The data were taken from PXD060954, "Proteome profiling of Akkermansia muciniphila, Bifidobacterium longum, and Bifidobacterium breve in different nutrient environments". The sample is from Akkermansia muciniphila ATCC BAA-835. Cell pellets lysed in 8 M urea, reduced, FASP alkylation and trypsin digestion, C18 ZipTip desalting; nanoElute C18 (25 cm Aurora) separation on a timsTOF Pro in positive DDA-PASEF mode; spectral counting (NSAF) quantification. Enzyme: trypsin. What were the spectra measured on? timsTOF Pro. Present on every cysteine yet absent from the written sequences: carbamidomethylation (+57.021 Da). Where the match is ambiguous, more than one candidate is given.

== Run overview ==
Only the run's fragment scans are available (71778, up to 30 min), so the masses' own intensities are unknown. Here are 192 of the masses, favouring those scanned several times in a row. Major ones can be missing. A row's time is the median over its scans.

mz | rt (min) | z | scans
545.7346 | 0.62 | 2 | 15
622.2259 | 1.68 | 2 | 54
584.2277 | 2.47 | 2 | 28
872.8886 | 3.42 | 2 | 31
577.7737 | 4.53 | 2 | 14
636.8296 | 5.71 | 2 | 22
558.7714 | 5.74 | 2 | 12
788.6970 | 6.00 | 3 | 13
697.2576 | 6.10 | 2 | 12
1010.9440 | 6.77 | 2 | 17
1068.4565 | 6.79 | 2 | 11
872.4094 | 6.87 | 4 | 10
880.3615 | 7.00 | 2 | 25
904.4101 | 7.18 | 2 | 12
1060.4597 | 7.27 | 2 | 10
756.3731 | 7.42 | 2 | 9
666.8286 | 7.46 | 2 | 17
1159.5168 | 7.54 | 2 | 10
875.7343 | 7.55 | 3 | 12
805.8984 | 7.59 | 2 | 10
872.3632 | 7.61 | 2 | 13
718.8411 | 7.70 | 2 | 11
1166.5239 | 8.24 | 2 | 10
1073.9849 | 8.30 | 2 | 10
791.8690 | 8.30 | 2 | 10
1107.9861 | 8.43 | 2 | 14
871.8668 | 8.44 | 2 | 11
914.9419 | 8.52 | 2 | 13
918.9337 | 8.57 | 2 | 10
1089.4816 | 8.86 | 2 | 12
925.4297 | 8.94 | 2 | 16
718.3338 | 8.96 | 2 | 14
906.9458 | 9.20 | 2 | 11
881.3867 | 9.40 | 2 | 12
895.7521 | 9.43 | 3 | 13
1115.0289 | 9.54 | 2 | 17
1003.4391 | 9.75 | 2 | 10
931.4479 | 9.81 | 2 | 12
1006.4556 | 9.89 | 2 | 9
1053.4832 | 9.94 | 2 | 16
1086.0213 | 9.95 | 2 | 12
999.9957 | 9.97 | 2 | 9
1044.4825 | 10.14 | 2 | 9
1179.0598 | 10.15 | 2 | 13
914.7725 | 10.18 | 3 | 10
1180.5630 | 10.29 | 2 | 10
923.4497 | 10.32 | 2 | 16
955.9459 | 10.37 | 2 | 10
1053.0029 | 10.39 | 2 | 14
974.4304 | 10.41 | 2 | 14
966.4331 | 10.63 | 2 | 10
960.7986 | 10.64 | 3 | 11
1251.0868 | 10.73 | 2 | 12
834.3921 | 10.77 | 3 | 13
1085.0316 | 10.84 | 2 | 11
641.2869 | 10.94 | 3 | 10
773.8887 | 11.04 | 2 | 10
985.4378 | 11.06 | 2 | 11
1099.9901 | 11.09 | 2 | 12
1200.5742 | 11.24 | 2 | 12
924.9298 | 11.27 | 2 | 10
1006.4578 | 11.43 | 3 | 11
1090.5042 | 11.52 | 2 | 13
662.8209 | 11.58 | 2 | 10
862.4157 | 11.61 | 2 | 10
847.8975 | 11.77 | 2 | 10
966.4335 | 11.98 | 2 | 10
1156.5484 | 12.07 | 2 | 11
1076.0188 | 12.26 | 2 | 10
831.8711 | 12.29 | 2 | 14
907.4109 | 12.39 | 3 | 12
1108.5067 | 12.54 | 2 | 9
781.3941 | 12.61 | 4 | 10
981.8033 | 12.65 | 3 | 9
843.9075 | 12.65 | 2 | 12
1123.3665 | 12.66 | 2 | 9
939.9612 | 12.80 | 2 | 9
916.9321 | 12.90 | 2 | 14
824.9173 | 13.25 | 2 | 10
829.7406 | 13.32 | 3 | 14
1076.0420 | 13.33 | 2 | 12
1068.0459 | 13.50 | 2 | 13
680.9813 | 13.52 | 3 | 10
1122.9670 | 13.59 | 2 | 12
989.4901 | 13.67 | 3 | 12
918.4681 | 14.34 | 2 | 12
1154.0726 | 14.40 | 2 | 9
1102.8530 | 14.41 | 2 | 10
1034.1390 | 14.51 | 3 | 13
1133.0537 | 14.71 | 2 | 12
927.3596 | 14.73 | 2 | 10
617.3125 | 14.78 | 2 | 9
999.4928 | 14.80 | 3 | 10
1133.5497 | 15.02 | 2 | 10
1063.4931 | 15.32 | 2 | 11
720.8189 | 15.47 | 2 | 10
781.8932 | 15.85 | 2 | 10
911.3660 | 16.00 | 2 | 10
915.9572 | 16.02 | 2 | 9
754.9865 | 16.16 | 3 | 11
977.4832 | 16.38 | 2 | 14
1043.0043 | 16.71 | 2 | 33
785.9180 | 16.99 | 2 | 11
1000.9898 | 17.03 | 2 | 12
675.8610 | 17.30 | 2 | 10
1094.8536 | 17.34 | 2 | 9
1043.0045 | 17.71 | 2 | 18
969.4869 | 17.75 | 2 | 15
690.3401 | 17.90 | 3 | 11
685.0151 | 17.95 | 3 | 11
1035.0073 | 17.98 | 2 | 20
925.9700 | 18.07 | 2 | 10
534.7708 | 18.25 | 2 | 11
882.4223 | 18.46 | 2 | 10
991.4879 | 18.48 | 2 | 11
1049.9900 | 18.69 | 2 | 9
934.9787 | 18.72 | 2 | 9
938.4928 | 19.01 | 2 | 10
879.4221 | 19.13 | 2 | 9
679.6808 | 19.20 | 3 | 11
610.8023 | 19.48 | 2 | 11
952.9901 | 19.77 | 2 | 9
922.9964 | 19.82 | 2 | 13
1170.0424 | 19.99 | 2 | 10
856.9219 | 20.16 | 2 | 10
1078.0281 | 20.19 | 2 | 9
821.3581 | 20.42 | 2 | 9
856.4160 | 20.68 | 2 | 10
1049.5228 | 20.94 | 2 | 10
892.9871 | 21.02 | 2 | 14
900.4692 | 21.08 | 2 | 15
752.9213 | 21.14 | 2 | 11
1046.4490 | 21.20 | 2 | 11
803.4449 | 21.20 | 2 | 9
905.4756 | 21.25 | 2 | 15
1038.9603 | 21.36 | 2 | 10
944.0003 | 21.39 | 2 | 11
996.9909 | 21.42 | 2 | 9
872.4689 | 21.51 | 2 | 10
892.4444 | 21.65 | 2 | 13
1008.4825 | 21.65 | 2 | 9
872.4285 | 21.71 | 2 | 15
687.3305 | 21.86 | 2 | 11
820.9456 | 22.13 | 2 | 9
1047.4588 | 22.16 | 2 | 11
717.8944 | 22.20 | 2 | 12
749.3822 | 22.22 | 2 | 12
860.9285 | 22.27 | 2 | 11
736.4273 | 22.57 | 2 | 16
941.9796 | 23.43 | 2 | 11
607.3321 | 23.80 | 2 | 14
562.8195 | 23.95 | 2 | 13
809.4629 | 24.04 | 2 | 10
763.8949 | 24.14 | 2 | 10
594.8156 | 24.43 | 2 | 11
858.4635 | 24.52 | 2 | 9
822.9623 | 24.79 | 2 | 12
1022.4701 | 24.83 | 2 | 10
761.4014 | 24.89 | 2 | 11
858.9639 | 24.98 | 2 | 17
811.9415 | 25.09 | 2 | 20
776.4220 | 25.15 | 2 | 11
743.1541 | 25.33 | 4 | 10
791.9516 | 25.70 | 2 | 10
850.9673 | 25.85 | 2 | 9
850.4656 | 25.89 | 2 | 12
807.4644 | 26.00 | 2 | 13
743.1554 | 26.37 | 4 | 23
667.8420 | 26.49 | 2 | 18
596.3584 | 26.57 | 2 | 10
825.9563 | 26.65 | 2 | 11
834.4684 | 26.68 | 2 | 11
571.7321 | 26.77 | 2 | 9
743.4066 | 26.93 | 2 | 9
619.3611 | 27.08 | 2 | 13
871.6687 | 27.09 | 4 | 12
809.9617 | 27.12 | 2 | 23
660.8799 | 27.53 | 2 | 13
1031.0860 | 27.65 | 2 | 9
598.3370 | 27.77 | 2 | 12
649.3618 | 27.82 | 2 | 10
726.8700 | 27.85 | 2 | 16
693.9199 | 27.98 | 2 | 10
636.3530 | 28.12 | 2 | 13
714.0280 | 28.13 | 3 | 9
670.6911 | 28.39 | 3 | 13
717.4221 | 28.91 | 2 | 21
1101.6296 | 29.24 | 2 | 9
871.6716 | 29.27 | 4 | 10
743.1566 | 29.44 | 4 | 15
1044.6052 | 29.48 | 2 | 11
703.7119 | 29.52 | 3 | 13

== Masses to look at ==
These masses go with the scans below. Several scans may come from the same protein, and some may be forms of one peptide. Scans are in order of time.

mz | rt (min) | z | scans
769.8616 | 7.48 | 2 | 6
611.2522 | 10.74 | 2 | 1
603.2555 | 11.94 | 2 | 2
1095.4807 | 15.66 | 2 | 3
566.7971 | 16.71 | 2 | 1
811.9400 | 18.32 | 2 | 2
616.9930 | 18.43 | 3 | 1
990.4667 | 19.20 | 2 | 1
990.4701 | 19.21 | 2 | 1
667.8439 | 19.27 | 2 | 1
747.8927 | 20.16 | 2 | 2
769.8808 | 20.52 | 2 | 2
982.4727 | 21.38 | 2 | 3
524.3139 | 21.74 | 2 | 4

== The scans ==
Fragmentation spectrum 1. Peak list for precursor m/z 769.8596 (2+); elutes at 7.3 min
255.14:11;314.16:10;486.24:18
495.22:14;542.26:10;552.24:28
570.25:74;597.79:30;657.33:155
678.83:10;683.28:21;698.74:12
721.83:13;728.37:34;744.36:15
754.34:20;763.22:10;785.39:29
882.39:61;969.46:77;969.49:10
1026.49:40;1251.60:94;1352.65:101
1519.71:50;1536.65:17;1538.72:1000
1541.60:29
Best hit: not identified

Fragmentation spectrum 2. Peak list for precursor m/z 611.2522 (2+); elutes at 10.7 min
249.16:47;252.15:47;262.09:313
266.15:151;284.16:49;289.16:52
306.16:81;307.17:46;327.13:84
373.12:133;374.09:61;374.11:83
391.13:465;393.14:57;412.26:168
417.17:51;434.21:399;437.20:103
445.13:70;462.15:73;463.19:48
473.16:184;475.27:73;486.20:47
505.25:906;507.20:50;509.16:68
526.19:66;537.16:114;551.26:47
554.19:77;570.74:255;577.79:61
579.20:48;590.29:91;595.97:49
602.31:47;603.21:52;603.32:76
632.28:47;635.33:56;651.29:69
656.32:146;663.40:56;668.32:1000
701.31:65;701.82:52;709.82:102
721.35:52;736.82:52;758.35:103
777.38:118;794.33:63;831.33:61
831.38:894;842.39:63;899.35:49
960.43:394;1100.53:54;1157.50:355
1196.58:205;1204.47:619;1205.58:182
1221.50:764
Best hit: M[Oxidation]NEYYAQMR (99%)
Annotation: 262.09 is b2+, 306.16 is y2+, 327.13 is b3-CH4SO+, 373.12 is b3-H2O+, 374.11 is b3-NH3+, 391.13 is b3+, 434.21 is y3+, 505.25 is y4+, 537.16 is b4-NH3+, 554.19 is b4+, 651.29 is y5-NH3+, 668.32 is y5+, 831.38 is y6+, 960.43 is y7+, 1221.50 is prec+

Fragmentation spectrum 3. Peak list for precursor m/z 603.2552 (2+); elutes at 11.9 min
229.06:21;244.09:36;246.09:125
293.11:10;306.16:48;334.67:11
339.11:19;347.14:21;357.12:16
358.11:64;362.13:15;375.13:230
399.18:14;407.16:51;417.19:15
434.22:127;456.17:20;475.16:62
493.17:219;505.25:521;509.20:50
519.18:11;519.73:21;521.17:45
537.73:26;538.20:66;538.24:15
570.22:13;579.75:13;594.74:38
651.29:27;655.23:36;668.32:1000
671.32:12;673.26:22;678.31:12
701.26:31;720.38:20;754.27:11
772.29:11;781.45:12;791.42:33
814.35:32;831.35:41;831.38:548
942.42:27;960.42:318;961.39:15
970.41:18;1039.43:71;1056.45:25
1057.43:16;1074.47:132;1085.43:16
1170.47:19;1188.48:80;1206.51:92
Relative to scan 2, the neutral mass is about 15.99 Da lighter. The peaks in common include that scan's y2+, y3+, y4+, y5+, y6+ and y7+. Shifted by that mass: scan 2's b2+ to 246.09, b3+ to 375.13, b4+ to 538.20.
Best hit: MNEYYAQMR (99%)
Annotation: 229.06 is b2-NH3+, 244.09 is int(NE), 246.09 is b2+, 293.11 is int(EY), 306.16 is y2+, 334.67 is y5++, 347.14 is a3+, 357.12 is b3-H2O+, 358.11 is b3-NH3+, 375.13 is b3+, 407.16 is int(NEY), 417.19 is y3-NH3+, 434.22 is y3+, 456.17 is int(EYY), 505.25 is y4+, 521.17 is b4-NH3+, 537.73 is y8++, 538.20 is b4+, 570.22 is int(NEYY), 594.74 is prec-NH3++, 651.29 is y5-NH3+, 668.32 is y5+, 673.26 is a5+, 701.26 is b5+, 754.27 is b6-H2O+, 772.29 is b6+, 814.35 is y6-NH3+, 831.38 is y6+, 942.42 is y7-H2O+, 960.42 is y7+, 1056.45 is y8-H2O+, 1057.43 is y8-NH3+, 1074.47 is y8+

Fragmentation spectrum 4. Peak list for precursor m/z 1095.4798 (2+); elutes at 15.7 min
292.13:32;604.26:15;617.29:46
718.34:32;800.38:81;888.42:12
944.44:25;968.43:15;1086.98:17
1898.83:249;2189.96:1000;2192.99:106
Best hit: YQPDLTSYDYGSPVDEQGR (90%)
Annotation: 292.13 is b2+, 604.26 is y5+, 617.29 is b5+, 718.34 is b6+, 800.38 is y7+, 944.44 is y9+, 968.43 is b8+, 1898.83 is y17+, 2189.96 is prec+

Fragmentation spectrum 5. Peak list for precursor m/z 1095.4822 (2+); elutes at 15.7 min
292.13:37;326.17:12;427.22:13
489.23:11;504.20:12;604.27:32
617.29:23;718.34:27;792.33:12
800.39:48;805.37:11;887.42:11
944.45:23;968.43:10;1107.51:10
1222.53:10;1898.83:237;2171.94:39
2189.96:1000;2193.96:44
Same precursor as scan 4 and at about the same time. Recurring here: scan 4's b2+, b5+, b6+, b8+, y5+, y7+, y9+ and y17+.
Best hit: YQPDLTSYDYGSPVDEQGR (99%)
Annotation: 292.13 is b2+, 326.17 is int(PDL), 427.22 is int(PDLT), 489.23 is y4+, 504.20 is b4+, 604.27 is y5+, 617.29 is b5+, 718.34 is b6+, 800.39 is y7+, 805.37 is b7+, 887.42 is y8+, 944.45 is y9+, 968.43 is b8+, 1107.51 is y10+, 1222.53 is y11+, 1898.83 is y17+, 2189.96 is prec+

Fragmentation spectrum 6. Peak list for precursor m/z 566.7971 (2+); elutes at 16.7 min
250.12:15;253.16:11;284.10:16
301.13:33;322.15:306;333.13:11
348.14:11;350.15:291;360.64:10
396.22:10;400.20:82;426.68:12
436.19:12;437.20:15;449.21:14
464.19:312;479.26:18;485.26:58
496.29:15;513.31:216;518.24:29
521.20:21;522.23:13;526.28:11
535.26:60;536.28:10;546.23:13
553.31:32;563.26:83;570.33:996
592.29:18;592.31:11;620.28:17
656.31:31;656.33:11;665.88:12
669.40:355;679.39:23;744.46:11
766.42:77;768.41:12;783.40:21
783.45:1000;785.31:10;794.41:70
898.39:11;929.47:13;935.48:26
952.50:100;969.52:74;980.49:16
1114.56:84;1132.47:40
Best hit: YWNVGPQLR (99%)
Annotation: 301.13 is int(WN), 322.15 is a2+, 350.15 is b2+, 400.20 is int(WNV), 464.19 is b3+, 485.26 is y8++, 496.29 is y4-NH3+, 513.31 is y4+, 535.26 is a4+, 546.23 is b4-NH3+, 553.31 is y5-NH3+, 563.26 is b4+, 570.33 is y5+, 592.29 is a5+, 620.28 is b5+, 669.40 is y6+, 766.42 is y7-NH3+, 783.45 is y7+, 952.50 is y8-NH3+, 969.52 is y8+

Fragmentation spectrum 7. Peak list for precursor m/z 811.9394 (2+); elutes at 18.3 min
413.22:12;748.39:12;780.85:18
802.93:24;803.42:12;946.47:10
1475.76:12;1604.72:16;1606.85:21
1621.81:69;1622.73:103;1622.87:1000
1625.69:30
Best hit: KGENVIDILDLHEK (60%)
Annotation: 413.22 is y3+, 802.93 is prec-H2O++, 803.42 is prec-NH3++, 1622.87 is prec+

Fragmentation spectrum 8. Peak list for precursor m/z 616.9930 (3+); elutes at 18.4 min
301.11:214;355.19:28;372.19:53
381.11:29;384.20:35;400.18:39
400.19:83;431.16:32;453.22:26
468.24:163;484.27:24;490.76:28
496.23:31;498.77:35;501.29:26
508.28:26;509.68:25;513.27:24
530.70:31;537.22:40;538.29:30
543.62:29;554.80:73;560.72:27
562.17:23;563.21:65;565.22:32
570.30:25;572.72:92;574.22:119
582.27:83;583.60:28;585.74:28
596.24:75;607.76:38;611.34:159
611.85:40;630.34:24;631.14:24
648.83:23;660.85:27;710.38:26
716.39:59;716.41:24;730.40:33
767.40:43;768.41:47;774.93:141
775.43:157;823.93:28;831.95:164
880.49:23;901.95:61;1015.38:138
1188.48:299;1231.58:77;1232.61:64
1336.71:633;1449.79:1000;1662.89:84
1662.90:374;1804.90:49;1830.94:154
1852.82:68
Best hit: GENVIDILDLHEKEPK (99%)
Annotation: 301.11 is b3+, 355.19 is y3-H2O+, 372.19 is a4+, 384.20 is y6++, 400.18 is b4+, 496.23 is b5-NH3+, 501.29 is y4+, 508.28 is int(LHEK), 513.27 is b5+, 554.80 is y9++, 611.34 is y10++, 630.34 is y5+, 716.39 is y12-H2O++, 767.40 is y6+, 774.93 is y13++, 775.43 is y13++ isotope, 831.95 is y14++, 880.49 is y7+, 1336.71 is y11+, 1449.79 is y12+, 1662.90 is y14+

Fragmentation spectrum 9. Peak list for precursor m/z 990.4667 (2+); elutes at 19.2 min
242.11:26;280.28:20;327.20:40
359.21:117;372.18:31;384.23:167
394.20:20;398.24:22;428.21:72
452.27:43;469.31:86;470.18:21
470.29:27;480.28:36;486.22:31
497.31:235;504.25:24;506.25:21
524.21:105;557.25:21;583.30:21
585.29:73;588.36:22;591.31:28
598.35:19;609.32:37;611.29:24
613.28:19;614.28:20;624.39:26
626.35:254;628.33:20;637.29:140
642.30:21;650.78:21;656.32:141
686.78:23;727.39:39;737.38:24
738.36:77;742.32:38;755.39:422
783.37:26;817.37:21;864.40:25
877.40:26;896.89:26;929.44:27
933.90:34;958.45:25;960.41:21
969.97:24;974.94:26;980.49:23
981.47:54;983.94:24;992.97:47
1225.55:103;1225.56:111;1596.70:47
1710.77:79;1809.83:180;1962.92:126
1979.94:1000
Best hit: AVVNIEEPQDTFLDM[Oxidation]SR (99%)
Annotation: 372.18 is int(IEE), 384.23 is b4+, 469.31 is a5+, 470.18 is int(EPQD), 480.28 is b5-NH3+, 486.22 is int(NIEE), 497.31 is b5+, 524.21 is y4+, 598.35 is a6+, 609.32 is b6-NH3+, 613.28 is y10++, 626.35 is b6+, 637.29 is y5+, 727.39 is a7+, 737.38 is b7-H2O+, 738.36 is b7-NH3+, 742.32 is y12++, 755.39 is b7+, 896.89 is y15-NH3++, 980.49 is b9+, 981.47 is prec-H2O++, 1225.55 is y10+, 1596.70 is y13+, 1710.77 is y14+, 1809.83 is y15+, 1979.94 is prec+

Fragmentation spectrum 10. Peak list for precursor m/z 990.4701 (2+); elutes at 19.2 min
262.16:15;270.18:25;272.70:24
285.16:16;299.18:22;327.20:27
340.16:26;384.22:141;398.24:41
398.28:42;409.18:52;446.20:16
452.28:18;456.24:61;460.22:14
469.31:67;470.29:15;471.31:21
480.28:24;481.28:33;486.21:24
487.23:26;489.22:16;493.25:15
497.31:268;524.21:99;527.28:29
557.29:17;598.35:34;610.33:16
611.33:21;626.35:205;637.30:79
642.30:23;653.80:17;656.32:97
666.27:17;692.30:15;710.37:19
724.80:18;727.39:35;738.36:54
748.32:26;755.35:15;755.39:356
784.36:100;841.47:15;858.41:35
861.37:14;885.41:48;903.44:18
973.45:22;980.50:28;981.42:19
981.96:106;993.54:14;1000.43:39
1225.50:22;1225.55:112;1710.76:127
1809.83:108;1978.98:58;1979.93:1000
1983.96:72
Same precursor as scan 9 and at about the same time. The peaks in common include scan 9's b6+, b7+, b9+, y4+, y5+, y10+, y14+ and y15+.
Best hit: AVVNIEEPQDTFLDM[Oxidation]SR (99%)
Annotation: 270.18 is b3+, 327.20 is int(VNI), 384.22 is b4+, 409.18 is y3+, 456.24 is int(VNIE), 460.22 is y4-CH4SO+, 469.31 is a5+, 480.28 is b5-NH3+, 497.31 is b5+, 524.21 is y4+, 598.35 is a6+, 626.35 is b6+, 637.30 is y5+, 727.39 is a7+, 738.36 is b7-NH3+, 755.39 is b7+, 784.36 is y6+, 885.41 is y7+, 980.50 is b9+, 981.96 is prec-NH3++, 1000.43 is y8+, 1225.55 is y10+, 1710.76 is y14+, 1809.83 is y15+, 1979.93 is prec+

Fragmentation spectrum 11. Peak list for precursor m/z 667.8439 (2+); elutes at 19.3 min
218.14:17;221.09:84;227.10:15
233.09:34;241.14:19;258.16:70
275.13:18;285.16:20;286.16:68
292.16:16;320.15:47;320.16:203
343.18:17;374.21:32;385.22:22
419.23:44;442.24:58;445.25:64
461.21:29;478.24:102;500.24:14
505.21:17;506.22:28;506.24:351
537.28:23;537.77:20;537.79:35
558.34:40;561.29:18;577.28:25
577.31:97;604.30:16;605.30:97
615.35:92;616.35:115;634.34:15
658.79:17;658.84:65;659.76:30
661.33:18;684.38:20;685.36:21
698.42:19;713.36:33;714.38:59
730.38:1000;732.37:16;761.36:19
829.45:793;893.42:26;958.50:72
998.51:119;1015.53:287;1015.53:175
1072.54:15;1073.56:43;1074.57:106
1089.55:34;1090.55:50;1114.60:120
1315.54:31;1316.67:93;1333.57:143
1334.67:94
Best hit: GYVWVN[Deamidated]GINVGR (99%)
Annotation: 221.09 is b2+, 258.16 is int(VW-CO), 286.16 is int(VW), 292.16 is a3+, 320.16 is b3+, 385.22 is int(VWV), 445.25 is y4+, 478.24 is a4+, 506.24 is b4+, 558.34 is y5+, 577.31 is a5+, 605.30 is b5+, 615.35 is y6+, 658.84 is prec-H2O++, 713.36 is y7-NH3+, 730.38 is y7+, 829.45 is y8+, 998.51 is y9-NH3+, 1015.53 is y9+, 1114.60 is y10+, 1334.67 is prec+

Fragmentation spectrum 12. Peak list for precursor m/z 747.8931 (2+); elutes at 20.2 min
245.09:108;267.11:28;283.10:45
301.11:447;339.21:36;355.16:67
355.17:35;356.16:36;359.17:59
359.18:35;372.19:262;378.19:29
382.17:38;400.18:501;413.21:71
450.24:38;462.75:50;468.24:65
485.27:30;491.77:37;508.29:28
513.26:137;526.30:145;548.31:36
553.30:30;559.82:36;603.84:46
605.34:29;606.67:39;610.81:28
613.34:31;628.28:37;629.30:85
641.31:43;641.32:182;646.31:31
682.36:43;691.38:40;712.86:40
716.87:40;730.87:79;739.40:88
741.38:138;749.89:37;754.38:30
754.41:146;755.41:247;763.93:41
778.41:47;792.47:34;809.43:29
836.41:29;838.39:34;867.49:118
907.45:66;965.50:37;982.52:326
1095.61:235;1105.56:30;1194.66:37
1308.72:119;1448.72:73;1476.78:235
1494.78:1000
Compared with scan 8, the neutral mass is about 354.19 Da lighter. Shared peaks include scan 8's b3+, b4+ and b5+. Shifted by that mass: scan 8's y6+ to 413.21 (y3+ here), y7+ to 526.30 (y4+ here), y11+ to 982.52 (y8+ here), y12+ to 1095.61 (y9+ here), y14+ to 1308.72 (y11+ here).
Best hit: GENVIDILDLHEK (99%)
Annotation: 283.10 is b3-H2O+, 301.11 is b3+, 372.19 is a4+, 382.17 is b4-H2O+, 400.18 is b4+, 413.21 is y3+, 485.27 is a5+, 491.77 is y8++, 508.29 is y4-H2O+, 513.26 is b5+, 526.30 is y4+, 548.31 is y9++, 628.28 is b6+, 641.32 is y5+, 741.38 is b7+, 754.41 is y6+, 867.49 is y7+, 965.50 is y8-NH3+, 982.52 is y8+, 1095.61 is y9+, 1194.66 is y10+, 1308.72 is y11+, 1494.78 is prec+

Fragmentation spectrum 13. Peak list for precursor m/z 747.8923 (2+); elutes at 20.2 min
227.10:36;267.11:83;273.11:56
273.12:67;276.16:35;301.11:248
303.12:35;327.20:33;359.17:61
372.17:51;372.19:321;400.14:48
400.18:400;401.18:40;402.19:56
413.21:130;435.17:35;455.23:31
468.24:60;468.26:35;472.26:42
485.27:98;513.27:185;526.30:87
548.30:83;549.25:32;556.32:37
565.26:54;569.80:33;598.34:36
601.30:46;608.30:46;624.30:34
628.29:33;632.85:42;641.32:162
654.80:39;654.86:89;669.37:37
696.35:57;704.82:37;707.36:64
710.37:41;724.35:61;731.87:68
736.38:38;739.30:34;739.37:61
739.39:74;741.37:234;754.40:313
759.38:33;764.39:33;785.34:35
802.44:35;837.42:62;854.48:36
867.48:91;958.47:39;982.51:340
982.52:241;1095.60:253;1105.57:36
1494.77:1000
The same precursor as scan 12 and at about the same time. The peaks in common include that scan's y3+, y4+, y5+, y6+, y7+, y8+, y9+ and y9++.
Best hit: GENVIDILDLHEK (99%)
Annotation: 267.11 is int(HE), 273.12 is a3+, 276.16 is y2+, 301.11 is b3+, 327.20 is int(NVI), 372.19 is a4+, 400.18 is b4+, 413.21 is y3+, 485.27 is a5+, 513.27 is b5+, 526.30 is y4+, 548.30 is y9++, 624.30 is y5-NH3+, 628.29 is b6+, 641.32 is y5+, 654.86 is y11++, 710.37 is y12-H2O++, 724.35 is b7-NH3+, 739.39 is prec-NH3++, 741.37 is b7+, 754.40 is y6+, 854.48 is b8+, 867.48 is y7+, 982.52 is y8+, 1095.60 is y9+, 1494.77 is prec+

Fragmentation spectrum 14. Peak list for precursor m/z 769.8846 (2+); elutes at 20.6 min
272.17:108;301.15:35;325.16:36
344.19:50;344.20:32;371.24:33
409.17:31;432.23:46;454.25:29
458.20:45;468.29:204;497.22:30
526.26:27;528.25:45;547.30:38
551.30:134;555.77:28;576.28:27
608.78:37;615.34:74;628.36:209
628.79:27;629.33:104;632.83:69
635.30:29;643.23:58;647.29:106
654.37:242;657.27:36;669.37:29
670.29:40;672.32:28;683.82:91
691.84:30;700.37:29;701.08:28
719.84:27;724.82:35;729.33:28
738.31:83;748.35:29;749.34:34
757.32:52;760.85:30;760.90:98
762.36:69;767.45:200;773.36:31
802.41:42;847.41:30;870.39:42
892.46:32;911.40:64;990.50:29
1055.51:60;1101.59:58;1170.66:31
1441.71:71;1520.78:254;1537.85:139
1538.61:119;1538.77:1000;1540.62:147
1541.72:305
Best hit: PVFSSETYPGWLR (45%)
Annotation: 344.19 is b3+, 628.36 is y5+, 647.29 is b6+, 748.35 is b7+, 892.46 is y7+, 911.40 is b8+, 1441.71 is y12+

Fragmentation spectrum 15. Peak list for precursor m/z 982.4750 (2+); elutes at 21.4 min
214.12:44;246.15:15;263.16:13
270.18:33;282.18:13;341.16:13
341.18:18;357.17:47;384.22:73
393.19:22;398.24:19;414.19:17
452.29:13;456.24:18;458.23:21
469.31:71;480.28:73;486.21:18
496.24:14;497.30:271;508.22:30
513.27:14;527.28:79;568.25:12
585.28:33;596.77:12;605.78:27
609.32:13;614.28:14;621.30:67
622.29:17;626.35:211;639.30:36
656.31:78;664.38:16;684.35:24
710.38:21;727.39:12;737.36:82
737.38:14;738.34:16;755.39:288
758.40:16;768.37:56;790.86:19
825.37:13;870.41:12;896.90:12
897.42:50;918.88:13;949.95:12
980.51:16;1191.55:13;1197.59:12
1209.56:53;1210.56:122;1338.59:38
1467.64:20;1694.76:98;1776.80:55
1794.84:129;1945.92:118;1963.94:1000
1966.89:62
Relative to scan 9, the neutral mass is about 15.98 Da lighter. The peaks in common include scan 9's b4+, b5+, b6+, b7+ and b9+. Shifted by that mass: scan 9's y4+ to 508.22, y5+ to 621.30, y10+ to 1209.56, y14+ to 1694.76.
Best hit: AVVNIEEPQDTFLDMSR (99%)
Annotation: 270.18 is b3+, 384.22 is b4+, 393.19 is y3+, 469.31 is a5+, 480.28 is b5-NH3+, 497.30 is b5+, 508.22 is y4+, 596.77 is y10-NH3++, 609.32 is b6-NH3+, 621.30 is y5+, 626.35 is b6+, 737.38 is b7-H2O+, 755.39 is b7+, 768.37 is y6+, 790.86 is y13++, 897.42 is y15++, 980.51 is b9+, 1191.55 is y10-H2O+, 1209.56 is y10+, 1338.59 is y11+, 1467.64 is y12+, 1694.76 is y14+, 1776.80 is y15-NH3+, 1963.94 is prec+

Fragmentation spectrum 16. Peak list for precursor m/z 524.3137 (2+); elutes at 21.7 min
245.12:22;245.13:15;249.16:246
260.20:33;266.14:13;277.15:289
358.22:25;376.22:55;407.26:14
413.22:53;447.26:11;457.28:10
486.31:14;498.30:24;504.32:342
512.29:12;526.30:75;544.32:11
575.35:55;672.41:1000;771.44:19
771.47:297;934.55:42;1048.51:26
Best hit: LYVPAPFLK (99%)
Annotation: 249.16 is a2+, 260.20 is y2+, 277.15 is b2+, 358.22 is b3-H2O+, 376.22 is b3+, 407.26 is y3+, 413.22 is int(PAPF), 486.31 is y4-H2O+, 504.32 is y4+, 526.30 is b5-H2O+, 544.32 is b5+, 575.35 is y5+, 672.41 is y6+, 771.47 is y7+, 934.55 is y8+

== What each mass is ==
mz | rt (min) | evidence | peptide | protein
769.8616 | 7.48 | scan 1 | no label | -
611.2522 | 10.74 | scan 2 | M[Oxidation]NEYYAQMR | Beta-galactosidase (B2UQ71)
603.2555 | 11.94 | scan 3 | MNEYYAQMR | Beta-galactosidase (B2UQ71)
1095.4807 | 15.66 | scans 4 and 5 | YQPDLTSYDYGSPVDEQGR | Beta-galactosidase (B2UQ71)
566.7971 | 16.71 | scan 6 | YWNVGPQLR | Beta-galactosidase (B2UQ71)
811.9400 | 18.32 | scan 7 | KGENVIDILDLHEK (uncertain) | Beta-galactosidase (B2UQ71), if the peptide is right
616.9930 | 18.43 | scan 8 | GENVIDILDLHEKEPK | Beta-galactosidase (B2UQ71)
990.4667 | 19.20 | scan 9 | AVVNIEEPQDTFLDM[Oxidation]SR | Beta-galactosidase (B2UQ71)
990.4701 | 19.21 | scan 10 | AVVNIEEPQDTFLDM[Oxidation]SR | Beta-galactosidase (B2UQ71)
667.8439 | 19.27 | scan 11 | GYVWVN[Deamidated]GINVGR | Beta-galactosidase (B2UQ71)
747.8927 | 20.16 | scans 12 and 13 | GENVIDILDLHEK | Beta-galactosidase (B2UQ71)
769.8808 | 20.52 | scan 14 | PVFSSETYPGWLR (only a guess) | Beta-galactosidase (B2UQ71), if the peptide is right
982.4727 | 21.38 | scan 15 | AVVNIEEPQDTFLDMSR | Beta-galactosidase (B2UQ71)
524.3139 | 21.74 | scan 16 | LYVPAPFLK | Beta-galactosidase (B2UQ71)

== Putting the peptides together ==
- Scans 2, 3, 4, 5, 6, 8, 9, 10, 11, 12, 13, 15 and 16: 8 peptides of Beta-galactosidase (Amuc_0771, B2UQ71). These scans cover residues 338-365, 553-569, 573-602 and 604-619 of its 643 residues. Scans 7 and 14 may belong here too.